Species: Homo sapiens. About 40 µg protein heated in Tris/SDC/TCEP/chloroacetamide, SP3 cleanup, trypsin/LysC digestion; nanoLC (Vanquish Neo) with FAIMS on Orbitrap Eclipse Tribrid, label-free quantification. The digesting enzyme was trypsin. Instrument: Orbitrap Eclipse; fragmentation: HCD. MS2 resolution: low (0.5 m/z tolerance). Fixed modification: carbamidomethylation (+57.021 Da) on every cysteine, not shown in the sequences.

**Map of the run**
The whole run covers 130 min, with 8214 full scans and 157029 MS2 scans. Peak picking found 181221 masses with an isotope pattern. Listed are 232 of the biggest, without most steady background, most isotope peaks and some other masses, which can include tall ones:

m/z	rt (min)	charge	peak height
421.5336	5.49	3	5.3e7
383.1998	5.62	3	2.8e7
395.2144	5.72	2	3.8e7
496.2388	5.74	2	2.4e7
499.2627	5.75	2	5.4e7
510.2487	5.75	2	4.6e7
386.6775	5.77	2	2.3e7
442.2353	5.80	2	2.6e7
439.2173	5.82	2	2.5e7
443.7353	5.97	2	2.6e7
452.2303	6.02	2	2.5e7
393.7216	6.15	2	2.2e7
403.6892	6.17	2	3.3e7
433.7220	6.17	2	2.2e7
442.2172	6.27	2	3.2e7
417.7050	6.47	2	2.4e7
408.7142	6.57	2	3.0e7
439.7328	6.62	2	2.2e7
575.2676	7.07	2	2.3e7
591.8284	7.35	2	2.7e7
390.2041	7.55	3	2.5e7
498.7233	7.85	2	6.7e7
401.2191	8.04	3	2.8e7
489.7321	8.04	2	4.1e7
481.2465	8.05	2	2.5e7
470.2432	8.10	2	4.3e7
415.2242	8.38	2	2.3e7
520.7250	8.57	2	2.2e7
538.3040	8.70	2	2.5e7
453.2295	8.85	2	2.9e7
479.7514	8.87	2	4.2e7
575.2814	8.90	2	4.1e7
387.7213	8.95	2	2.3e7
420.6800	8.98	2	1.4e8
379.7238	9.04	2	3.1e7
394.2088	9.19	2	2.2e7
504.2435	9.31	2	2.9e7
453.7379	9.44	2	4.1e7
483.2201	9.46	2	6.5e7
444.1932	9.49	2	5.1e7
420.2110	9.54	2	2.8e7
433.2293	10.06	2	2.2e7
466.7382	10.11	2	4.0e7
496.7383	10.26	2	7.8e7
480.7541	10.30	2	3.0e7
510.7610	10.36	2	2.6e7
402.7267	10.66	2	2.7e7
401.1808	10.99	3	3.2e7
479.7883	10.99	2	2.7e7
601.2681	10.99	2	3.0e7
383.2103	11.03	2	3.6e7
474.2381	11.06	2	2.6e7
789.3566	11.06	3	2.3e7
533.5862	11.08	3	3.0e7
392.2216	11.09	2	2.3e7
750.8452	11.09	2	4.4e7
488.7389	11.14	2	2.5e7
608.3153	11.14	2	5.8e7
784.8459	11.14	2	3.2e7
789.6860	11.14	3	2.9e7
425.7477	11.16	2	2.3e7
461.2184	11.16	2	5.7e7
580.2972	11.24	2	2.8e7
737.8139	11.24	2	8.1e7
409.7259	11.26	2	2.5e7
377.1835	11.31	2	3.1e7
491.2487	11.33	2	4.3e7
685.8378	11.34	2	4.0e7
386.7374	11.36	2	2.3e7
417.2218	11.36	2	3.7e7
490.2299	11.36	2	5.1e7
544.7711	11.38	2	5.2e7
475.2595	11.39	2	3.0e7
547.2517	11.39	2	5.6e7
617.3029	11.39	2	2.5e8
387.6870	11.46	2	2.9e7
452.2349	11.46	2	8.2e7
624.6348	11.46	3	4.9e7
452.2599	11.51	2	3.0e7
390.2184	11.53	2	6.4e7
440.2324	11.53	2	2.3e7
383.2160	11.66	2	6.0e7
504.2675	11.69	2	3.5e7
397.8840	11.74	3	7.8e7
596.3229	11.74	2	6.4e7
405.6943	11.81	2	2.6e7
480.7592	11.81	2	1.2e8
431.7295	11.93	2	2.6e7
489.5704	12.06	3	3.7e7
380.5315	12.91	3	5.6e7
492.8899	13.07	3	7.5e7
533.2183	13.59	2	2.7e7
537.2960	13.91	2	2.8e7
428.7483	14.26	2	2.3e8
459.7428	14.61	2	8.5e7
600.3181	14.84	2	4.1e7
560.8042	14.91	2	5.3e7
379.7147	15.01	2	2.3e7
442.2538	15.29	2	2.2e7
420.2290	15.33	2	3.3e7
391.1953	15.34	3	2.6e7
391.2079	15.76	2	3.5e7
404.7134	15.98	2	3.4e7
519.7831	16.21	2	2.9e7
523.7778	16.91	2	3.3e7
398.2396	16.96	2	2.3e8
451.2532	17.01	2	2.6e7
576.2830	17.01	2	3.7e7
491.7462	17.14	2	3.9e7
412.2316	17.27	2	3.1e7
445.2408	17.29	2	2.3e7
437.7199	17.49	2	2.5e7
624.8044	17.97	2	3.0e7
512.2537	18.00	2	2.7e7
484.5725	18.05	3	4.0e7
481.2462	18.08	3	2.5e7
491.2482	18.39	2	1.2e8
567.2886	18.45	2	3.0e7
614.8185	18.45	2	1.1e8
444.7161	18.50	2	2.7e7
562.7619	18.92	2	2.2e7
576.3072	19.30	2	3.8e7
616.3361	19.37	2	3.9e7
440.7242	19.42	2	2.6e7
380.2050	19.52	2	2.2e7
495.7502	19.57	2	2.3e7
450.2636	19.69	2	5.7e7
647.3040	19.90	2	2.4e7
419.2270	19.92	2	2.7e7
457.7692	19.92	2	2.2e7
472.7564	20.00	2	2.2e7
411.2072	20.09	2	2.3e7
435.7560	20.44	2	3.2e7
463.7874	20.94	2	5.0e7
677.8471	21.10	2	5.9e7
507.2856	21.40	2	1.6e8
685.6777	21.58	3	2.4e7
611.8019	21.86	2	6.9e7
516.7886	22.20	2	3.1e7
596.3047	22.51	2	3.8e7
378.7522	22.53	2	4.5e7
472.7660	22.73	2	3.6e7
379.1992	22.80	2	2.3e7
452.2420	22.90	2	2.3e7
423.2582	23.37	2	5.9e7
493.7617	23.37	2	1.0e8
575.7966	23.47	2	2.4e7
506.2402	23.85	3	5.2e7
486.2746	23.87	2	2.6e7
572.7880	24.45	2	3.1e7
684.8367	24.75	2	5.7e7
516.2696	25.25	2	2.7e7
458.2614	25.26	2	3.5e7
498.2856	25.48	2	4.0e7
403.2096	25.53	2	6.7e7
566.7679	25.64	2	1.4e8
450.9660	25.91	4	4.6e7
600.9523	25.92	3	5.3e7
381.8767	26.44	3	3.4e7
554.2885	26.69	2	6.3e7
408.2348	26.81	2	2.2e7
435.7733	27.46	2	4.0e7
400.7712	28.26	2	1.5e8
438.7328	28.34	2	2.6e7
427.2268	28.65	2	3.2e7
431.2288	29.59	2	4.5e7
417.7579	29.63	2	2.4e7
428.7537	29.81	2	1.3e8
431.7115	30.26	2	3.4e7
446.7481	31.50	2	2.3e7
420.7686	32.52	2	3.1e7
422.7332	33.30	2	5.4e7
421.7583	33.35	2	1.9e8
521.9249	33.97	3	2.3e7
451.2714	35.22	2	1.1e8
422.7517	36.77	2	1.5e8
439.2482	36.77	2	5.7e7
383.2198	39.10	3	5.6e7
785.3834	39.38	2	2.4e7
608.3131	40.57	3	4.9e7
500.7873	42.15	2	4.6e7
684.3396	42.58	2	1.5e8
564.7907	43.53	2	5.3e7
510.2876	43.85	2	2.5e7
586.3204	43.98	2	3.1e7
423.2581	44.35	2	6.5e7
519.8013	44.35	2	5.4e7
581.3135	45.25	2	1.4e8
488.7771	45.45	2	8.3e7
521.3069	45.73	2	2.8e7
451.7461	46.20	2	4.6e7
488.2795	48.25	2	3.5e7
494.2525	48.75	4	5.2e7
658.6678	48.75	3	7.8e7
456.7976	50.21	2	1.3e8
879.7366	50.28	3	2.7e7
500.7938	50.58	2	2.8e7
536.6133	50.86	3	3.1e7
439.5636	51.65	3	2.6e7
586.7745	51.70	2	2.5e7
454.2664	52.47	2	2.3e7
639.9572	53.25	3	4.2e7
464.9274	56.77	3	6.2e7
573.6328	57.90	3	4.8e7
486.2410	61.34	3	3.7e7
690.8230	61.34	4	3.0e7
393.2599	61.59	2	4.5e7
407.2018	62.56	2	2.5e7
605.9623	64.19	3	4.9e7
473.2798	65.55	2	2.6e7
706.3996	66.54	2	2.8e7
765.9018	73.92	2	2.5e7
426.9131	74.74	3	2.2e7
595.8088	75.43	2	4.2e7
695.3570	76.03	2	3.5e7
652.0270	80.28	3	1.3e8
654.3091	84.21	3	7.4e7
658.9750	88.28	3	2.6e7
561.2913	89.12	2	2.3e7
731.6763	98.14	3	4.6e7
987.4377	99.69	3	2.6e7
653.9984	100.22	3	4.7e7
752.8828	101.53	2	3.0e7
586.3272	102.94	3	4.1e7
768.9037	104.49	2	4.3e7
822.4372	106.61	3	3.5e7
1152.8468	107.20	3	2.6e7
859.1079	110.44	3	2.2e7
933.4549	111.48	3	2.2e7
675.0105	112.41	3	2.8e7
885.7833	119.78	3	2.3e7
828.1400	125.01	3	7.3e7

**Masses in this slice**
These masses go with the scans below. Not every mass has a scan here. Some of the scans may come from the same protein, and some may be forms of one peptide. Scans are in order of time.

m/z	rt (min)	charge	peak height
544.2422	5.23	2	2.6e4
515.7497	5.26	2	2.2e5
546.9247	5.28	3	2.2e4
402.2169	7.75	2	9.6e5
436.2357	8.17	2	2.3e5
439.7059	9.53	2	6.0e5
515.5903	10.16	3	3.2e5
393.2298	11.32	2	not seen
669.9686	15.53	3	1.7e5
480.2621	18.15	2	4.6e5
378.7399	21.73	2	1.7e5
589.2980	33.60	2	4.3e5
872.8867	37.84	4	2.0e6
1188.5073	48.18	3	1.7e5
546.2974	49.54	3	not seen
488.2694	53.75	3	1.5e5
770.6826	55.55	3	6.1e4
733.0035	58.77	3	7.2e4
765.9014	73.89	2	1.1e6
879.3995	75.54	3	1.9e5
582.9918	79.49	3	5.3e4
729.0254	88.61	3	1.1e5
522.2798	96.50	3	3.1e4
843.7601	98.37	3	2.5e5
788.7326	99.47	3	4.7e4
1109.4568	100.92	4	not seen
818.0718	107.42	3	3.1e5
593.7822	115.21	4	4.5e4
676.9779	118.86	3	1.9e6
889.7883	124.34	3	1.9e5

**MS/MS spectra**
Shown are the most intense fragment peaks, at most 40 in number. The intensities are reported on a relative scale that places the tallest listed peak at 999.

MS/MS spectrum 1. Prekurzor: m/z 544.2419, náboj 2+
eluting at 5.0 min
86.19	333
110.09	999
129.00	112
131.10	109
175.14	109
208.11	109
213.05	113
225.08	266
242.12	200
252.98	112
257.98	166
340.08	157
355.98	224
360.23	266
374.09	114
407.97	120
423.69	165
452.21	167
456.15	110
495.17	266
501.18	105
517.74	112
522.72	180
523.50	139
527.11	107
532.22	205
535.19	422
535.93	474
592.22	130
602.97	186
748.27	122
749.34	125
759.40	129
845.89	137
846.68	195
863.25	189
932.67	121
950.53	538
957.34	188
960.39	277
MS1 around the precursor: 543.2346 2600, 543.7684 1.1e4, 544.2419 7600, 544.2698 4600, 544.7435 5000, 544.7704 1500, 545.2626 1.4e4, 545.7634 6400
Identified fragments: 175.14 (y1 +R); 532.22 (y4 +QQT); 748.27 (y6 +TD); 863.25 (y7 +D); 950.53 (y8 +S); 225.08 (b2 +HS); 340.08 (b3 +D); 535.19 (prec-H2O(2+))
Candidates, best first: {"HSDTDQQTR": "99%"}
From: AP-1 complex-associated regulatory protein (AP1AR, Q63HQ0)

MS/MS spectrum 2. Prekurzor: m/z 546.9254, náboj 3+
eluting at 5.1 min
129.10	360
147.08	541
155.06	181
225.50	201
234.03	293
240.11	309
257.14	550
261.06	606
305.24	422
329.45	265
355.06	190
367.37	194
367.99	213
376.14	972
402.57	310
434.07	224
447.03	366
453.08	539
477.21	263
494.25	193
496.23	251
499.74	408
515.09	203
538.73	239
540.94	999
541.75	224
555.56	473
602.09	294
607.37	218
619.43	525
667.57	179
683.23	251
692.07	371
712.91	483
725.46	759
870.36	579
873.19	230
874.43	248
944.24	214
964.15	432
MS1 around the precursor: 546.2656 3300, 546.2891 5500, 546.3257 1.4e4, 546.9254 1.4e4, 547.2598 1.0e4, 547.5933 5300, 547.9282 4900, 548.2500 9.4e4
Identified fragments: 147.08 (y1 +K); 261.06 (y2 +N); 477.21 (y4 +SE); 870.36 (y7 +QQH); 499.74 (y8(2+) +Q); 692.07 (y11(2+) +QQQ); 257.14 (b2 +QQ); 129.10 (y1-H2O); 240.11 (b2-NH3); 496.23 (b4-NH3); 376.14 (b6-H2O(2+) or y9(3+)); 540.94 (prec-H2O(3+))
Candidates, best first: {"QQQQQQQQHSENK": "99%"}
From: ATP-dependent RNA helicase DHX29 (DHX29, Q7Z478)

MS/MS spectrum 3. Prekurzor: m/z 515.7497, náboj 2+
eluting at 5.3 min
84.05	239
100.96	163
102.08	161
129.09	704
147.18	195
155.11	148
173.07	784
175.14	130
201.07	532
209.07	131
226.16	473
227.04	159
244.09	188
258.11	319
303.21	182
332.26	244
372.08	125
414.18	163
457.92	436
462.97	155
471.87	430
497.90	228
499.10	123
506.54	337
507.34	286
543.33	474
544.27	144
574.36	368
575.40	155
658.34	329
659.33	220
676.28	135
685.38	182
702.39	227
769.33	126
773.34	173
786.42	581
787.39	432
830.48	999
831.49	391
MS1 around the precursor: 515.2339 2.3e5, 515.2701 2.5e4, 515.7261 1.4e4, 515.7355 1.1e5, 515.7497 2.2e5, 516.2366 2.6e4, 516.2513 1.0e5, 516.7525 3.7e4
Identified fragments: 147.18 (y1 +K); 332.26 (y3 +GQ); 574.36 (y5 +NQ); 702.39 (y6 +Q); 773.34 (y7 +A); 830.48 (y8 +G); 201.07 (b2 +AE); 258.11 (b3 +G); 129.09 (y1-H2O); 685.38 (y6-NH3); 173.07 (a2); 506.54 (prec-H2O(2+)); 575.40 (y5 isotope); 831.49 (y8 isotope)
Candidates, best first: {"AEGAQNQGQK": "99%"}
From: Ribosome-binding protein 1 (RRBP1, Q9P2E9)

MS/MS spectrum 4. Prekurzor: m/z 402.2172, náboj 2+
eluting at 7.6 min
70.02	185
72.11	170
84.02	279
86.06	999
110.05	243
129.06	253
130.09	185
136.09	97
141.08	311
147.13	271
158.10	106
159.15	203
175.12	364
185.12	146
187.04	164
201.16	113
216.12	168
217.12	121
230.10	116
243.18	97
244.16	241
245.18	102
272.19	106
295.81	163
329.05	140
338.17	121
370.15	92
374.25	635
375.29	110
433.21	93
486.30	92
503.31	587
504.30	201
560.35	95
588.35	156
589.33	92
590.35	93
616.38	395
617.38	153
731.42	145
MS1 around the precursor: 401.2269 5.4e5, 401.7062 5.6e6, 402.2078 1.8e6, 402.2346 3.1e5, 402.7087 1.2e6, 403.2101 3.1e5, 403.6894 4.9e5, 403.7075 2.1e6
Identified fragments: 147.13 (y1 +K); 503.31 (y5); 560.35 (y6 +G); 617.38 (y7 +G); 187.04 (b2 +DA); 244.16 (b3 +G); 129.06 (y1-H2O); 486.30 (y5-NH3); 159.15 (a2); 216.12 (a3); 243.18 (y2-NH3 or y5-H2O(2+)); 72.11 (imm(V)); 86.06 (imm(L/I)); 504.30 (y5 isotope)
Candidates, best first: {"DAGGGSVLK": "80%"}
From: Histamine H1 receptor (HRH1, P35367), if the peptide is right

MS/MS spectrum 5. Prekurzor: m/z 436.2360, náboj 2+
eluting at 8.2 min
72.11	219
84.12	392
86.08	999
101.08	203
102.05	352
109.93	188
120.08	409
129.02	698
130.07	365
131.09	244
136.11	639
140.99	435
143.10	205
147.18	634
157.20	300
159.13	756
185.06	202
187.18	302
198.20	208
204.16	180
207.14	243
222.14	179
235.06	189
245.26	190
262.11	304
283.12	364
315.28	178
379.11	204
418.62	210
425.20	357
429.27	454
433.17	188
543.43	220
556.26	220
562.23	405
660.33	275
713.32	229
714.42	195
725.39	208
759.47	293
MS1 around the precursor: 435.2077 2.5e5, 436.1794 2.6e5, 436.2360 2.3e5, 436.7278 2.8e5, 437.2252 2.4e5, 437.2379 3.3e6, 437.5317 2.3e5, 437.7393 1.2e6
Identified fragments: 147.18 (y1 +K); 429.27 (y4 +PNA); 543.43 (y5 +N); 713.32 (y7 +GL); 159.13 (b2 +GT); 725.39 (b8); 315.28 (y3-NH3); 198.20 (b3-H2O); 86.08 (imm(L/I))
Candidates, best first: {"GTGLNPNAK": "80%", "ADGAKANPK": "15%"}

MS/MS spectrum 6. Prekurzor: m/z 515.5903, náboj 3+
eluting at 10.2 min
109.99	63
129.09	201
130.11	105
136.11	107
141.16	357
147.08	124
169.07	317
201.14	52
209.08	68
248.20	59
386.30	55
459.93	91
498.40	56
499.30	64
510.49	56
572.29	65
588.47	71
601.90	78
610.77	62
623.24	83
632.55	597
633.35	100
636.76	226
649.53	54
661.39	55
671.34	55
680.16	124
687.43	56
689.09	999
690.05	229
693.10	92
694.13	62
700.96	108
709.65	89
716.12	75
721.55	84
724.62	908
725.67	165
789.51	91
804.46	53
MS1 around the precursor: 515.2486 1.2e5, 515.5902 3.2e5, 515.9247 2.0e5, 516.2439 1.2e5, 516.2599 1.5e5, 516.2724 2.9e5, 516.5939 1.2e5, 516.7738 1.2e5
Identified fragments: 147.08 (y1 +K); 248.20 (y2 +T); 789.51 (y6); 459.93 (y7(2+) +E); 632.55 (y10(2+) +SEE); 689.09 (y11(2+) +L); 724.62 (y12(2+) +A); 169.07 (b2 +PA); 498.40 (b5 +LSE); 649.53 (b11(2+)); 129.09 (y1-H2O); 386.30 (y6-H2O(2+)); 623.24 (y10-H2O(2+)); 141.16 (a2)
Candidates, best first: {"PALSEEERQEQTK": "99%"}
From: UBX domain-containing protein 1 (UBXN1, Q04323)

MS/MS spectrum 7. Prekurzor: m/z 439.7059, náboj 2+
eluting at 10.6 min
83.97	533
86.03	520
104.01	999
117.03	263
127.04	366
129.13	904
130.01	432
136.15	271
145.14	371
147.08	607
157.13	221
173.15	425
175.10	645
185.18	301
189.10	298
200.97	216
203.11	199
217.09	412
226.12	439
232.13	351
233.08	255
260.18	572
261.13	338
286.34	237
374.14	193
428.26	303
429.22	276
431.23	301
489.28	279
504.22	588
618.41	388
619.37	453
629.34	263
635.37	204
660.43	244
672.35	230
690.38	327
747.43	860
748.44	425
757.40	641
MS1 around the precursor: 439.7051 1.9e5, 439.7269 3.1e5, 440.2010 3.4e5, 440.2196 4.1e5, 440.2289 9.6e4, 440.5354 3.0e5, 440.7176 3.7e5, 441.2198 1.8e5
Identified fragments: 147.08 (y1 +K); 374.14 (y3 +LN); 431.23 (y4 +G); 232.13 (b2 +AC); 129.13 (y1-H2O); 629.34 (y6-H2O); 86.03 (imm(L/I))
Candidates, best first: {"ACDTGLNK": "90%"}
From: Ankyrin repeat and SOCS box protein 3 (ASB3, Q9Y575)

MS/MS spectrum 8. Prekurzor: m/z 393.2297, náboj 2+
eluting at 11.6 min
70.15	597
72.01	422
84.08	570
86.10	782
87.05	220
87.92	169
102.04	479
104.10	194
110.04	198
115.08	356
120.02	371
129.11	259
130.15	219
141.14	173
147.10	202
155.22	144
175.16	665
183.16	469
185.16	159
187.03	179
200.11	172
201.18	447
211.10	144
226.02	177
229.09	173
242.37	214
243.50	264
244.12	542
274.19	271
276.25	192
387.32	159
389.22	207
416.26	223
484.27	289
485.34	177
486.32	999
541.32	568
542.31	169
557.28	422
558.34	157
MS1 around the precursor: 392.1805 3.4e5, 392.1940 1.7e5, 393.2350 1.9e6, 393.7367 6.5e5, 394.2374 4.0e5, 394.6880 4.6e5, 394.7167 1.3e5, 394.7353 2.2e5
Identified fragments: 175.16 (y1 +R); 276.25 (y2 +T); 389.22 (y3 +I); 486.32 (y4 +P); 557.28 (y5 +A); 229.09 (b2 +EV); 211.10 (b2-H2O); 102.04 (a1); 201.18 (a2); 70.15 (imm(P)); 72.01 (imm(V)); 86.10 (imm(L/I)); 558.34 (y5 isotope)
Candidates, best first: {"EVAPITR": "99%"}
From: Plexin-A1 (PLXNA1, Q9UIW2)

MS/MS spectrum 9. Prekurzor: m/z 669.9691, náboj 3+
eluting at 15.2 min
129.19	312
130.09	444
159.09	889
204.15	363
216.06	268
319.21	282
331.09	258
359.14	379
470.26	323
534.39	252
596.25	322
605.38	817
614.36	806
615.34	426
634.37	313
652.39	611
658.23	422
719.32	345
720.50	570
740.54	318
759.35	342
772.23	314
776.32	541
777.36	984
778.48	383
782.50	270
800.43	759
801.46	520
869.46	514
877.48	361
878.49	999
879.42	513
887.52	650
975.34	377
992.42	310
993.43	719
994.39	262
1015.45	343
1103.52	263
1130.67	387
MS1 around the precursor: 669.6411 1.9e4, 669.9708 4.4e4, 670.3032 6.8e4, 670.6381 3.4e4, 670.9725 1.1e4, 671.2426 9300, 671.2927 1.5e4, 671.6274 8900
Identified fragments: 204.15 (y2 +GK); 319.21 (y3 +N(deam)); 534.39 (y5 +NT); 605.38 (y6 +A); 720.50 (y7 +D); 777.36 (y8 +G); 878.49 (y9 +T); 993.43 (y10 +D); 359.14 (b3 +KTE); 614.36 (b6 +PSA); 800.43 (b7 +W); 887.52 (b8 +S); 1015.45 (b9 +Q); 1130.67 (b10 +D); 129.19 (y1-H2O); 1103.52 (y11-H2O); 782.50 (b7-H2O); 869.46 (b8-H2O); 331.09 (a3); 159.09 (imm(W)); 615.34 (b6 isotope); 778.48 (y8 isotope); 879.42 (y9 isotope); 994.39 (y10 isotope)
Candidates, best first: {"KTEPSAWSQDTGDANTN(deam)GK": "98%"}
From: Protein LYRIC (MTDH, Q86UE4)

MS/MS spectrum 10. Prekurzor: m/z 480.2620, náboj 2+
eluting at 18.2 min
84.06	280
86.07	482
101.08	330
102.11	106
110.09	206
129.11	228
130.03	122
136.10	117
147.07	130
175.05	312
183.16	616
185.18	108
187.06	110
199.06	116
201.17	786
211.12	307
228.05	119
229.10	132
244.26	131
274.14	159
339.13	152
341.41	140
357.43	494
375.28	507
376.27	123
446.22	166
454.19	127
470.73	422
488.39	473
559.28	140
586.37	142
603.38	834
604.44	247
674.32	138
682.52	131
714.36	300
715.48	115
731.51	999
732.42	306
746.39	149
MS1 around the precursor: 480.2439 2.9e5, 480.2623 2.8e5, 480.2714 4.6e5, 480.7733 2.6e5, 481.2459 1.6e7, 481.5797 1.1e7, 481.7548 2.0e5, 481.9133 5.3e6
Identified fragments: 175.05 (y1 +R); 274.14 (y2 +V); 375.28 (y3 +T); 488.39 (y4 +L); 603.38 (y5 +D); 731.51 (y6 +Q); 229.10 (b2 +EV); 586.37 (y5-NH3); 714.36 (y6-NH3); 211.12 (b2-H2O); 339.13 (b3-H2O); 454.19 (b4-H2O); 201.17 (a2); 357.43 (b3 or y6-H2O(2+)); 86.07 (imm(L/I)); 376.27 (y3 isotope); 604.44 (y5 isotope); 715.48 (y6-NH3 isotope); 732.42 (y6 isotope)
Candidates, best first: {"EVQDLTVR": "99%"}
From: GrpE protein homolog 2, mitochondrial (GRPEL2, Q8TAA5)

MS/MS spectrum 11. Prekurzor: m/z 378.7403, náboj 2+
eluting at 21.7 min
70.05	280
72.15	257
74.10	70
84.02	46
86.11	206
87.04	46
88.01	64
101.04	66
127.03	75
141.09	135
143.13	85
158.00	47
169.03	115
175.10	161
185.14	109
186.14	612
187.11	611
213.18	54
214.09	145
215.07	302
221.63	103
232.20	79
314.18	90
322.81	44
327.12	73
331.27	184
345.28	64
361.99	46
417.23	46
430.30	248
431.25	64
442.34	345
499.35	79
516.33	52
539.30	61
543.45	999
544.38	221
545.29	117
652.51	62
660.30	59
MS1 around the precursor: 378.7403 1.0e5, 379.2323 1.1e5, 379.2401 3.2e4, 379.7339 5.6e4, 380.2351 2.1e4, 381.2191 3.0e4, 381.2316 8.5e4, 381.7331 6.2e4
Identified fragments: 175.10 (y1 +R); 232.20 (y2 +G); 331.27 (y3 +V); 430.30 (y4 +V); 543.45 (y5 +L); 214.09 (b2 +NV); 327.12 (b3 +L); 314.18 (y3-NH3); 186.14 (a2); 72.15 (imm(V)); 86.11 (imm(L/I)); 431.25 (y4 isotope); 544.38 (y5 isotope)
Candidates, best first: {"NVLVVGR": "99%"}
From: SH3 domain-binding protein 4 (SH3BP4, Q9P0V3)

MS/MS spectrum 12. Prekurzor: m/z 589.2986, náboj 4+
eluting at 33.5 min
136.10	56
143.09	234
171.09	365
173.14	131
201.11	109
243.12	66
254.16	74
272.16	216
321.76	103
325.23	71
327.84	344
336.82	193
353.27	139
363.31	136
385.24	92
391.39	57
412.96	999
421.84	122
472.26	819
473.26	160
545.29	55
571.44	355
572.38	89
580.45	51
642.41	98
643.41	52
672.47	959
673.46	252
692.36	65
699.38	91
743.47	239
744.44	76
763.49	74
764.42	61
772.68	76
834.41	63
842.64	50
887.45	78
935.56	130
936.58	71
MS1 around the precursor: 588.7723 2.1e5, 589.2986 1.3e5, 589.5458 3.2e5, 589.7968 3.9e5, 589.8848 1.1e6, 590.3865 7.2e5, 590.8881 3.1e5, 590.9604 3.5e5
Identified fragments: 272.16 (y2 +PR); 385.24 (y3 +L); 472.26 (y4 +S); 743.47 (y7 +SPS); 842.64 (y8 +V); 421.84 (y8(2+)); 254.16 (y2-H2O); 353.27 (b3-H2O); 473.26 (y4 isotope); 744.44 (y7 isotope)
Candidates, best first: {"TLRSGGGPQGQEEASGVSPSSLPR": "90%"}
From: Retinitis pigmentosa 1-like 1 protein (RP1L1, Q8IWN7)

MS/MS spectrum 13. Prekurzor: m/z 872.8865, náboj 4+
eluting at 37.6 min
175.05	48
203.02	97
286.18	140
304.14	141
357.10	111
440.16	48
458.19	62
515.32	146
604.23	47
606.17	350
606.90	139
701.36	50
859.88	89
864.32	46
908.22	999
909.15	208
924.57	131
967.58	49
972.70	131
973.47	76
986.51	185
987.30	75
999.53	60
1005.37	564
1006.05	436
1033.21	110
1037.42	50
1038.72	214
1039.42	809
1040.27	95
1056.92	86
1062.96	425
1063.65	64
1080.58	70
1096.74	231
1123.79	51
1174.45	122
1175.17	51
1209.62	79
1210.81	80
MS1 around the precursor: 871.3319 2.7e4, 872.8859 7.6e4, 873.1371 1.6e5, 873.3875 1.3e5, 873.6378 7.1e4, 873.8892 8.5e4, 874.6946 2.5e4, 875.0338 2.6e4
Identified fragments: 515.32 (y4); 606.17 (y10(2+)); 859.88 (y15(2+)); 908.22 (y16(2+) +P); 972.70 (y17(2+) +E); 1123.79 (y20(2+) +SSQ); 1174.45 (y21(2+) +T); 1209.62 (y22(2+) +A); 924.57 (y26(3+)); 1005.37 (y29(3+) +GGE); 1062.96 (y31(3+) +AT); 203.02 (b2 +SD); 304.14 (b3 +T); 1038.72 (b22(2+)); 286.18 (b3-H2O); 357.10 (b4-H2O); 458.19 (b5-H2O); 701.36 (b8-H2O)
Candidates, best first: {"SDTATGGESAGHATSSQEPSGCSDQRPAEDLNIR": "90%"}
From: UBX domain-containing protein 4 (UBXN4, Q92575)

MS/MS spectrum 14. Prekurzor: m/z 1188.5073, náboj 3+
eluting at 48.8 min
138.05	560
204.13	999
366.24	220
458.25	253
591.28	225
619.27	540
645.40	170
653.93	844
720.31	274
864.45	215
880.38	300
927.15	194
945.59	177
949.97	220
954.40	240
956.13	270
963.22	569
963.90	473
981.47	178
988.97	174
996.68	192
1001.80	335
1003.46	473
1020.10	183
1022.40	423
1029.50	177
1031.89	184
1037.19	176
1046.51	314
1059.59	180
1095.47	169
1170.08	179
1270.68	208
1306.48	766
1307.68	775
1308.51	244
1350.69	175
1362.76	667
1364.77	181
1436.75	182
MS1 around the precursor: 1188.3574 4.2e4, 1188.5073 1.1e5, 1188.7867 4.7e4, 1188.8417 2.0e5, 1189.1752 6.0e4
Identified fragments: 591.28 (y5); 720.31 (y6 +E); 880.38 (y7 +C); 981.47 (y8 +T); 1095.47 (y9 +N); 1306.48 (y11 +PN); 653.93 (y11(2+)); 963.22 (y17(2+)); 954.40 (y17-NH3(2+) or y17-H2O(2+))
Candidates, best first: {"SETSVAN(deam)GSQSESSVSTPSASFEPNNTCENSQSR": "30%", "SETSVANGSQSESSVSTPSASFEPN(deam)NTCENSQSR": "15%", "SETSVANGSQSESSVSTPSASFEPNNTCENSQSR as its M+1 isotope": "10%"}
From: UBX domain-containing protein 4 (UBXN4, Q92575), if the peptide is right

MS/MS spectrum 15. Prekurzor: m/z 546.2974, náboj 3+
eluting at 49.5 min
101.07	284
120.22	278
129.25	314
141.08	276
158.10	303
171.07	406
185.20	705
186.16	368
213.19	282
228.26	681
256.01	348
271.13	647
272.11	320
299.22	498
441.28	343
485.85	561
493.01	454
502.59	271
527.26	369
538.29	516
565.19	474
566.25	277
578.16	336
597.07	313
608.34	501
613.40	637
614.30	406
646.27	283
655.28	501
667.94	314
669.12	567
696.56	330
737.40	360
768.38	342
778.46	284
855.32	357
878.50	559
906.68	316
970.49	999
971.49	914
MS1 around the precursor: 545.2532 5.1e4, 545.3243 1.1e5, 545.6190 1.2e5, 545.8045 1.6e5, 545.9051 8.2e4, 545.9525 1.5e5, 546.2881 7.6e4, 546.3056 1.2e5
Identified fragments: 527.26 (y4); 655.28 (y5 +Q); 768.38 (y6 +I); 855.32 (y7 +S); 970.49 (y8 +N(deam)); 485.85 (y8(2+)); 578.16 (y10(2+) +AI); 613.40 (y11(2+) +A); 171.07 (b2 +LG); 228.26 (b3 +G); 299.22 (b4 +A); 502.59 (y15-H2O(3+))
Candidates, best first: {"LGGAIAAIN(deam)SIQHNTR": "98%"}
From: Glycosyltransferase 8 domain-containing protein 1 (GLT8D1, Q68CQ7)

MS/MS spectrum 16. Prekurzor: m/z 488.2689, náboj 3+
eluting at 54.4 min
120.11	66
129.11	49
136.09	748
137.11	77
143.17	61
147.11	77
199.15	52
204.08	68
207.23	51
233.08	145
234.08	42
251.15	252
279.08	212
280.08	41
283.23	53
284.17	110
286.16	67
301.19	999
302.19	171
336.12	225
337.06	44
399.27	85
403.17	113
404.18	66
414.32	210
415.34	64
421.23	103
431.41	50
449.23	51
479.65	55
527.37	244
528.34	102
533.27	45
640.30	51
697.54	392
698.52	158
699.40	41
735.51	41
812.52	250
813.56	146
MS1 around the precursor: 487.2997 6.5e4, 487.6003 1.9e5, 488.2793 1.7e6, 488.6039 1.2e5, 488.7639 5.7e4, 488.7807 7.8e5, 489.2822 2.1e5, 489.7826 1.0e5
Identified fragments: 414.32 (b4); 143.17 (a2); 415.34 (b4 isotope)
Candidates, best first: {"GLSRTSMKPRSSR": "85%"}
From: Sodium channel protein type 5 subunit alpha (SCN5A, Q14524)

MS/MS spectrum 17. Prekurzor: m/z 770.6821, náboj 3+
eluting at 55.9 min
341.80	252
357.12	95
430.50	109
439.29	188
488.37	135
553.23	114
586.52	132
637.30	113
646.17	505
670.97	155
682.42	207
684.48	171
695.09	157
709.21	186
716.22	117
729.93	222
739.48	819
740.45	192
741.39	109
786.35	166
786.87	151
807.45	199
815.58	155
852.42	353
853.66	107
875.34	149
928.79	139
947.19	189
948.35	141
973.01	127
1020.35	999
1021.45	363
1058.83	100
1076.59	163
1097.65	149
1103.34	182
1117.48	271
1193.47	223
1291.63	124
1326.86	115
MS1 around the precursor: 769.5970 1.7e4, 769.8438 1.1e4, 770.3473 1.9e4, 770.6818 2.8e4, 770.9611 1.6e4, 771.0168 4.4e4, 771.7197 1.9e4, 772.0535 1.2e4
Identified fragments: 488.37 (y4); 682.42 (y6 +PP); 341.80 (y6(2+)); 739.48 (y7 +G); 852.42 (y8 +L); 1193.47 (y11 +PDE); 646.17 (y12(2+) +P); 1020.35 (b9); 1117.48 (b10 +P); 729.93 (b13(2+) +PDE); 786.35 (b14(2+) +L); 357.12 (y3-H2O); 740.45 (y7 isotope); 1021.45 (b9 isotope)
Candidates, best first: {"AGEDCRSEDPPDELGPPLAER": "90%"}
From: GrpE protein homolog 2, mitochondrial (GRPEL2, Q8TAA5)

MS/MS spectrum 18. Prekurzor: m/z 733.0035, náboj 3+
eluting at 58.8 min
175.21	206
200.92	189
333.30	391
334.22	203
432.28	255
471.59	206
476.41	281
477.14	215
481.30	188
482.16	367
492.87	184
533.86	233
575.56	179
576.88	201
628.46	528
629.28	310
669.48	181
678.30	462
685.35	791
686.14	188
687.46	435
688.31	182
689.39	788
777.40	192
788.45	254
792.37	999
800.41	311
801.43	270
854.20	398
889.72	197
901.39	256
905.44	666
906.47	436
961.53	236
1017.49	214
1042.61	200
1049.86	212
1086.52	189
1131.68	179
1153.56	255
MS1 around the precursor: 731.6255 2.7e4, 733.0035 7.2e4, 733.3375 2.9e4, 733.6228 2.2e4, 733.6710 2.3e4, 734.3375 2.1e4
Identified fragments: 175.21 (y1 +R); 333.30 (y3 +GT); 432.28 (y4 +V); 628.46 (y6 +PV); 685.35 (y7 +G); 800.41 (y8 +N(deam)); 1017.49 (y10 +GC); 482.16 (b4); 792.37 (b7 +PNV); 905.44 (b8 +I); 961.53 (b18(2+)); 906.47 (b8 isotope)
Candidates, best first: {"NMVHPNVICDGCN(deam)GPVVGTR": "98%"}
From: Sequestosome-1 (SQSTM1, Q13501)

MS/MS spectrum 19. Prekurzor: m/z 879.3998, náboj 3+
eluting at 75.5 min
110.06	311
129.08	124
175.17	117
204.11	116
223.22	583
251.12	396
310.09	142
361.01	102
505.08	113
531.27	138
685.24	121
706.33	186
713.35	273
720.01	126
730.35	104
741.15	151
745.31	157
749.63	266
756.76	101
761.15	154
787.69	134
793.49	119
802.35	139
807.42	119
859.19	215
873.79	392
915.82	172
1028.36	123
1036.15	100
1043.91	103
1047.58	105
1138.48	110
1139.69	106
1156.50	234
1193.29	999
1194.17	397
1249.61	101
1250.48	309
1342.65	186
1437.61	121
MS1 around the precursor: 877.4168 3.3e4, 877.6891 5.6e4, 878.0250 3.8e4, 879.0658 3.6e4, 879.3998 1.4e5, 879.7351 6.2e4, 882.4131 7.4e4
Identified fragments: 175.17 (y1 +R); 531.27 (y4 +EVQ); 807.42 (y6 +FE); 1138.48 (y9 +SED); 1342.65 (y11 +GF); 1193.29 (y20(2+)); 1249.61 (y21(2+) +I); 251.12 (b2 +HI); 713.35 (b6); 1028.36 (b9 +SNN); 1156.50 (b10 +Q); 749.63 (b13(2+) +HGF); 745.31 (b19(3+)); 223.22 (a2); 1043.91 (y17(2+) or b18-H2O(2+)); 110.06 (imm(H))
Candidates, best first: {"HIGELYSNNQHGFSEDFEEVQR as its M+1 isotope": "98%"}
From: Receptor-type tyrosine-protein phosphatase gamma (PTPRG, P23470)

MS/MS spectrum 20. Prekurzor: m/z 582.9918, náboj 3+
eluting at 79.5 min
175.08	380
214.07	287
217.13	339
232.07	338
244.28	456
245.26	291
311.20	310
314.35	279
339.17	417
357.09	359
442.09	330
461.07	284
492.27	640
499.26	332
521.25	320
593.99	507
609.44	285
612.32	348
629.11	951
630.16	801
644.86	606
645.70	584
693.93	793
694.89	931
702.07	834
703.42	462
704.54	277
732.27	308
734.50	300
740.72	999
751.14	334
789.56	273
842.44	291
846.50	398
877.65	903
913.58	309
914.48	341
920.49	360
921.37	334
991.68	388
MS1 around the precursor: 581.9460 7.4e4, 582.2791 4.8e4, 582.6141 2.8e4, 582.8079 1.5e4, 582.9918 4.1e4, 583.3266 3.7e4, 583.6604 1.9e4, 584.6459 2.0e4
Identified fragments: 175.08 (y1 +R); 499.26 (y5); 612.32 (y6 +L); 609.44 (y11(2+)); 644.86 (y12(2+) +A); 232.07 (b3 +SGS); 214.07 (b3-H2O); 842.44 (a9); 702.07 (y13(2+) or b14(2+))
Candidates, best first: {"SGSLNAQVIHQLGPGLR": "99%"}
From: Mitochondrial import receptor subunit TOM40 homolog (TOMM40, O96008)

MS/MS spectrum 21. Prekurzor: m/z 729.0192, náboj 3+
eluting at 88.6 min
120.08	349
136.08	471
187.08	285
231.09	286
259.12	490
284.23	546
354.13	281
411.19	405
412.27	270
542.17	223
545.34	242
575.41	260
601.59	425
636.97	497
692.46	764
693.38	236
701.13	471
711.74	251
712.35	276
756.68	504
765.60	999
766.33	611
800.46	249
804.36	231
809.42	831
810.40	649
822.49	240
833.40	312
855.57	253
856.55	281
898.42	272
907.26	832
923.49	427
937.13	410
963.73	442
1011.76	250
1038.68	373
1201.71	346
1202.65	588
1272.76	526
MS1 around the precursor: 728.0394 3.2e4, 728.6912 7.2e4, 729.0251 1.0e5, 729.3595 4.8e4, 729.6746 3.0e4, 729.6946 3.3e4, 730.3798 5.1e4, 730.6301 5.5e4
Identified fragments: 575.41 (y5); 712.35 (y6 +H); 809.42 (y7 +P); 923.49 (y8 +N); 1038.68 (y9 +D); 1201.71 (y10 +Y); 601.59 (y10(2+)); 1272.76 (y11 +A); 636.97 (y11(2+)); 701.13 (y12(2+) +Q(deam)); 766.33 (y13(2+) +E); 822.49 (y14(2+) +I); 907.26 (y16(2+) +GL); 259.12 (b2 +EE); 542.17 (b5 +LGL); 898.42 (y16-H2O(2+)); 354.13 (b3-H2O); 411.19 (b4-H2O); 231.09 (a2); 136.08 (imm(Y))
Candidates, best first: {"EELGLIEQ(deam)AYDNPHEALSR": "80%"}
From: Pre-mRNA-processing-splicing factor 8 (PRPF8, Q6P2Q9), if the peptide is right

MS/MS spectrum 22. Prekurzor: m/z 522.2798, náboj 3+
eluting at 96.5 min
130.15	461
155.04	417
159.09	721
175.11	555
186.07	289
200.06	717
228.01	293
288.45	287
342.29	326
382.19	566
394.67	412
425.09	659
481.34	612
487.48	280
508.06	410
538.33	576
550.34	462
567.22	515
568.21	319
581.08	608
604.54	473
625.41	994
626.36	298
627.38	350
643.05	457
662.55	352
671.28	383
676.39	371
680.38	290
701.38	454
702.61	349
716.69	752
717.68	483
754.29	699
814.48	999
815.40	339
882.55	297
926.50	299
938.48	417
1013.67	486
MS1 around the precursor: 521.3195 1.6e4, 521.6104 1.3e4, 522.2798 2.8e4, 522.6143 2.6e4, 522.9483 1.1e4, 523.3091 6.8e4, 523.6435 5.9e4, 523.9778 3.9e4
Identified fragments: 175.11 (y1 +R); 538.33 (y4 +IHL); 625.41 (y5 +S); 926.50 (y7 +DW); 155.04 (b2 +PG); 382.19 (b4 +IN); 481.34 (b5 +V); 754.29 (b8 +ASD); 159.09 (imm(W)); 626.36 (y5 isotope)
Candidates, best first: {"PGINVASDWSIHLR": "99%"}
From: Neutral alpha-glucosidase AB (GANAB, Q14697)

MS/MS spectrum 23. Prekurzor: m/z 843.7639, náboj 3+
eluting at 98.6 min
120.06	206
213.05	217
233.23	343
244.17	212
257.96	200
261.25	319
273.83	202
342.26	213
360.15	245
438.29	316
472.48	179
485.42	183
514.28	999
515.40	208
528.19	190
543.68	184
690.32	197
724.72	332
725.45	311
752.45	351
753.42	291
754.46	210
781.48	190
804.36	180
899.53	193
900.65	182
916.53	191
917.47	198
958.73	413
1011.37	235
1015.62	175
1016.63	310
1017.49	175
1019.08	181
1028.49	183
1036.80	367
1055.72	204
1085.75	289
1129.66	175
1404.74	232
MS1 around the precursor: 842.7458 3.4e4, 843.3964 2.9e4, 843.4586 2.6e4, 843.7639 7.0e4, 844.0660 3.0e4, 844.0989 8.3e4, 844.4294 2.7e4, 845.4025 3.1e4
Identified fragments: 261.25 (y3 +GGK); 514.28 (y6 +PGV); 257.96 (y6(2+)); 1055.72 (y11); 1404.74 (y14 +SYV); 273.83 (b5(2+)); 438.29 (b8(2+) +SNQ); 244.17 (y3-NH3); 342.26 (y4-H2O); 213.05 (b2-H2O); 528.19 (b5-H2O); 360.15 (b3 or y4); 1085.75 (y21(2+) or b20(2+)); 515.40 (y6 isotope)
Candidates, best first: {"ETEVSSNQLHSYVN(deam)SILIPGVGGK": "40%"}
From: Receptor-type tyrosine-protein phosphatase gamma (PTPRG, P23470), if the peptide is right

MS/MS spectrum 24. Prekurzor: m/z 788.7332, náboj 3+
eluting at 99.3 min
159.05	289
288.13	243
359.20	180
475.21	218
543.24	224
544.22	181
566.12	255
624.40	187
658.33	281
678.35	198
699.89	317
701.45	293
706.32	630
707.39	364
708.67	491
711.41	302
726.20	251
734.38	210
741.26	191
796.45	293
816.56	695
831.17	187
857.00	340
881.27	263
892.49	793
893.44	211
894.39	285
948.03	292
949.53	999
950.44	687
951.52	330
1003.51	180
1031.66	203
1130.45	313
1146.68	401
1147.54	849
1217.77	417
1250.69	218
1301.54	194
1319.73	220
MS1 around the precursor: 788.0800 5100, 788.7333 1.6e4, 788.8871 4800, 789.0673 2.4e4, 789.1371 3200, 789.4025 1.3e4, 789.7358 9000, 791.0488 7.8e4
Identified fragments: 359.20 (y3 +VLK); 701.45 (y7); 816.56 (y8 +D); 1031.66 (y10 +SQ); 1146.68 (y11 +D); 1217.77 (y12 +A); 708.67 (y14(2+) +PT); 543.24 (b5); 706.32 (b6 +Y); 892.49 (b7 +W); 949.53 (b8 +G); 475.21 (b8(2+)); 1147.54 (b10 +PT); 1003.51 (b19(2+)); 658.33 (b12-H2O(2+)); 678.35 (a6); 159.05 (imm(W)); 707.39 (b6 isotope); 893.44 (b7 isotope); 950.44 (b8 isotope)
Candidates, best first: {"RGESIYWGPTADSQDTVAAVLK": "90%"}
From: Tumor protein p53-inducible protein 13 (TP53I13, Q8NBR0)

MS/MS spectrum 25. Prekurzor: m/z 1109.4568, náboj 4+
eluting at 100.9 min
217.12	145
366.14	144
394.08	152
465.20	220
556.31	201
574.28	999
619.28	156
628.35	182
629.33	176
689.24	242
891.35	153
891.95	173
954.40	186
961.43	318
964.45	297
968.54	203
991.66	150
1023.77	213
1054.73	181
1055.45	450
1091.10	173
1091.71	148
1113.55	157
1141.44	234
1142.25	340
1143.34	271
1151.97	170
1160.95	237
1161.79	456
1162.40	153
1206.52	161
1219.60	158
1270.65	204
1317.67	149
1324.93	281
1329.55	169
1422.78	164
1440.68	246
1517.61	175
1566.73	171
Identified fragments: 574.28 (y5); 689.24 (y6 +D); 1141.44 (y10); 1270.65 (y11 +E); 366.14 (b3 +LDH); 465.20 (b4 +V); 1091.71 (b9); 1422.78 (b12 +NGC); 891.35 (b15(2+) +WDG); 964.45 (b16(2+) +F); 1160.95 (b19(2+) +DYD); 1324.93 (b22(2+) +PET); 217.12 (y2-NH3); 556.31 (y5-H2O); 1151.97 (b19-H2O(2+)); 1517.61 (b26-H2O(2+))
Candidates, best first: {"LDHVNIVHYNGCWDGFDYDPETSDDSLESSDYDPENSK": "90%"}
From: Interferon-induced, double-stranded RNA-activated protein kinase (EIF2AK2, P19525)

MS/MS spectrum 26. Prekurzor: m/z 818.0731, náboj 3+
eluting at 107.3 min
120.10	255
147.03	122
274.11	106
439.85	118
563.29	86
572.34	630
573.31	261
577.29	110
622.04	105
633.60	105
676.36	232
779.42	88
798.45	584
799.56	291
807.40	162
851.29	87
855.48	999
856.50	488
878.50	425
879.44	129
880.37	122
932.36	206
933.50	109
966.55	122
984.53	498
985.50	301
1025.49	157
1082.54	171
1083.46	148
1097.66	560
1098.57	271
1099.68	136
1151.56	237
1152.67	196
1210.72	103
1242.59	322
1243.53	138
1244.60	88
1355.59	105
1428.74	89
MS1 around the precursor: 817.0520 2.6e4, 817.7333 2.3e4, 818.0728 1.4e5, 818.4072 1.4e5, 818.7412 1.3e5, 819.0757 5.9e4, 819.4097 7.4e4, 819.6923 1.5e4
Identified fragments: 147.03 (y1 +K); 572.34 (y5); 798.45 (y7 +PE); 855.48 (y8 +G); 984.53 (y9 +E); 1097.66 (y10 +L); 1210.72 (y11 +I); 577.29 (b5); 676.36 (b6 +V); 807.40 (b7 +M); 878.50 (b8 +A); 439.85 (b8(2+)); 1025.49 (b9 +F); 1082.54 (b10 +G); 1242.59 (b11 +C); 622.04 (b11(2+)); 1355.59 (b12 +I); 966.55 (y9-H2O); 120.10 (imm(F)); 573.31 (y5 isotope); 856.50 (y8 isotope); 879.44 (b8 isotope); 985.50 (y9 isotope); 1083.46 (b10 isotope); 1098.57 (y10 isotope); 1243.53 (b11 isotope)
Candidates, best first: {"YRDAAVMAFGCILEGPEPSQLK": "99%"}
From: Importin subunit beta-1 (KPNB1, Q14974)

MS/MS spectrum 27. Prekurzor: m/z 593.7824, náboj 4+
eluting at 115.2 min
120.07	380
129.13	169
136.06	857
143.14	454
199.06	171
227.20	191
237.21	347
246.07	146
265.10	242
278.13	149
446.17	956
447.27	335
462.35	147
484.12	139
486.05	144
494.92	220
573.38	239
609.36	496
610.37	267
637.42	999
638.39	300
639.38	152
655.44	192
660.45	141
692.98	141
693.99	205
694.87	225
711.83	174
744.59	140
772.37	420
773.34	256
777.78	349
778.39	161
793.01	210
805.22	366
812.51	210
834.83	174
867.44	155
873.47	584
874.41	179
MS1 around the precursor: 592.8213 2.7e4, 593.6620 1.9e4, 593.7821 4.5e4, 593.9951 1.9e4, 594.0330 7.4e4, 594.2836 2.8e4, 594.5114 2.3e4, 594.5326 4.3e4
Identified fragments: 573.38 (y10(2+)); 873.47 (y15(2+)); 711.83 (b13(2+)); 834.83 (b15(2+) +CS); 129.13 (y1-H2O); 609.36 (b6-H2O); 867.44 (b8-NH3)
Candidates, best first: {"QTVLANEQVDEHGCSWRSGAK": "80%"}
From: Leucine--tRNA ligase, mitochondrial (LARS2, Q15031), if the peptide is right

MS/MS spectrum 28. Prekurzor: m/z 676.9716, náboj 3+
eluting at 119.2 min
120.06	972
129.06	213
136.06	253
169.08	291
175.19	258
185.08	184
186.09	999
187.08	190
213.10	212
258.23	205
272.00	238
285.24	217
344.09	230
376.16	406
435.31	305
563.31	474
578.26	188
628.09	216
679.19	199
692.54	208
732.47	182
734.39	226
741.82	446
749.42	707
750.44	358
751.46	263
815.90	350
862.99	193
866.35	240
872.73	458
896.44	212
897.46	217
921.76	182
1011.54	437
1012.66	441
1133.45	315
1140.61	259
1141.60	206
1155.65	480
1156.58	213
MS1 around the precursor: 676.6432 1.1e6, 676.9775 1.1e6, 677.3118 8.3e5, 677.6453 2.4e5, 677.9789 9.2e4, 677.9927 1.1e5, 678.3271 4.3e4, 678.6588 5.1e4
Identified fragments: 175.19 (y1 +R); 435.31 (y3 +FL); 563.31 (y4 +Q); 749.42 (y6 +AD); 896.44 (y7 +F); 1011.54 (y8 +D); 1140.61 (y9 +E); 186.09 (b2 +GQ); 1133.45 (b11); 732.47 (y6-NH3); 169.08 (b2-NH3); 120.06 (imm(F)); 750.44 (y6 isotope); 1141.60 (y9 isotope)
Candidates, best first: {"GQN(deam)DLMGTAEDFADQFLR": "90%"}
From: Surfeit locus protein 4 (SURF4, O15260)

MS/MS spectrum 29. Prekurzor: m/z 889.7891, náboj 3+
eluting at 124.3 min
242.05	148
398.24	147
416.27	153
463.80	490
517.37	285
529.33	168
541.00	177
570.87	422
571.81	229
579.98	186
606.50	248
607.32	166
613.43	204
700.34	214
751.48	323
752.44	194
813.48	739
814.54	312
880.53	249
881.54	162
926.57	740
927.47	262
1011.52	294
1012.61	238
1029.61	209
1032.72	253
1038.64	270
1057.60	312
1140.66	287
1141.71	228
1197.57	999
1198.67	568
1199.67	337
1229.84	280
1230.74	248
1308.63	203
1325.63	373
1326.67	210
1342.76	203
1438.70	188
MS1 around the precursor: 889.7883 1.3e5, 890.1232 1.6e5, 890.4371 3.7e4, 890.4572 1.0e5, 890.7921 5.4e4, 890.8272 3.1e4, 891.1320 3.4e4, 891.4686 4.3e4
Identified fragments: 416.27 (y4); 517.37 (y5 +T); 751.48 (y7 +YA); 880.53 (y8 +E); 1011.52 (y9 +M); 570.87 (y10(2+) +E); 1197.57 (y11 +G); 1325.63 (y12 +Q); 1438.70 (y13 +L); 613.43 (b6); 700.34 (b7 +S); 813.48 (b8 +L); 926.57 (b9 +I); 463.80 (b9(2+)); 1057.60 (b10 +M); 529.33 (b10(2+)); 579.98 (b11(2+) +T); 1342.76 (b13 +AL); 1308.63 (y12-NH3); 606.50 (b12-H2O(2+)); 1029.61 (a10); 398.24 (y4-H2O or b8-H2O(2+)); 1140.66 (y10 or b11-H2O); 752.44 (y7 isotope); 814.54 (b8 isotope); 881.54 (y8 isotope); 927.47 (b9 isotope); 1012.61 (y9 isotope); 1326.67 (y12 isotope)
Candidates, best first: {"DRGNVASLIMTALQGEMEYATGVLK": "99%"}
From: Plexin-A1 (PLXNA1, Q9UIW2)

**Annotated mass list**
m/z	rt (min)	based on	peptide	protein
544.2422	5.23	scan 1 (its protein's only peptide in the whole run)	HSDTDQQTR	AP1AR (rests on one peptide)
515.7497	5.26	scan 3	AEGAQNQGQK	RRBP1
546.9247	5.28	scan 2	QQQQQQQQHSENK	DHX29
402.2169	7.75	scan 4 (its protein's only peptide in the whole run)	DAGGGSVLK (uncertain)	HRH1, if the peptide is right (rests on one peptide)
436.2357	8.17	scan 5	GTGLNPNAK (uncertain)	-
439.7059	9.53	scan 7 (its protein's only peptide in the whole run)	ACDTGLNK	ASB3 (rests on one peptide)
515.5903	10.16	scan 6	PALSEEERQEQTK	UBXN1
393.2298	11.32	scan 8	EVAPITR	PLXNA1
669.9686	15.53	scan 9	KTEPSAWSQDTGDANTN(deam)GK	MTDH
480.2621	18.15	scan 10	EVQDLTVR	GRPEL2
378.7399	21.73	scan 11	NVLVVGR	SH3BP4
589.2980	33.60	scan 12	TLRSGGGPQGQEEASGVSPSSLPR	RP1L1
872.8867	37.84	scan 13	SDTATGGESAGHATSSQEPSGCSDQRPAEDLNIR	UBXN4
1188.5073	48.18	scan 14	SETSVAN(deam)GSQSESSVSTPSASFEPNNTCENSQSR (only a guess)	UBXN4, if the peptide is right
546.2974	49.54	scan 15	LGGAIAAIN(deam)SIQHNTR	GLT8D1
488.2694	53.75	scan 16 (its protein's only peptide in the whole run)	GLSRTSMKPRSSR	SCN5A (rests on one peptide)
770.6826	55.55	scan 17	AGEDCRSEDPPDELGPPLAER	GRPEL2
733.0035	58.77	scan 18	NMVHPNVICDGCN(deam)GPVVGTR	SQSTM1
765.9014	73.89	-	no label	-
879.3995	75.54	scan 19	HIGELYSNNQHGFSEDFEEVQR as its M+1 isotope	PTPRG
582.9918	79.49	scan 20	SGSLNAQVIHQLGPGLR	TOMM40
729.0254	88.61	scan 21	EELGLIEQ(deam)AYDNPHEALSR (uncertain)	PRPF8, if the peptide is right
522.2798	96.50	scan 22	PGINVASDWSIHLR	GANAB
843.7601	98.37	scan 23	ETEVSSNQLHSYVN(deam)SILIPGVGGK (only a guess)	PTPRG, if the peptide is right
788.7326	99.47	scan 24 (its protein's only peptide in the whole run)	RGESIYWGPTADSQDTVAAVLK	TP53I13 (rests on one peptide)
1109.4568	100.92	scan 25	LDHVNIVHYNGCWDGFDYDPETSDDSLESSDYDPENSK	EIF2AK2
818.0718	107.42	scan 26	YRDAAVMAFGCILEGPEPSQLK	KPNB1
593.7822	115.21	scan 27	QTVLANEQVDEHGCSWRSGAK (uncertain)	LARS2, if the peptide is right
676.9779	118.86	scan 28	GQN(deam)DLMGTAEDFADQFLR	SURF4
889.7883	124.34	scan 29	DRGNVASLIMTALQGEMEYATGVLK	PLXNA1

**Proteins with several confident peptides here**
- Scans 8 and 29: 2 peptides of Plexin-A1 (PLXNA1, Q9UIW2). These scans cover residues 624-630 and 1385-1409 of its 1896 residues.
- Scans 10 and 17: 2 peptides of GrpE protein homolog 2, mitochondrial (GRPEL2, Q8TAA5). These scans cover residues 40-60 and 72-79 of its 225 residues.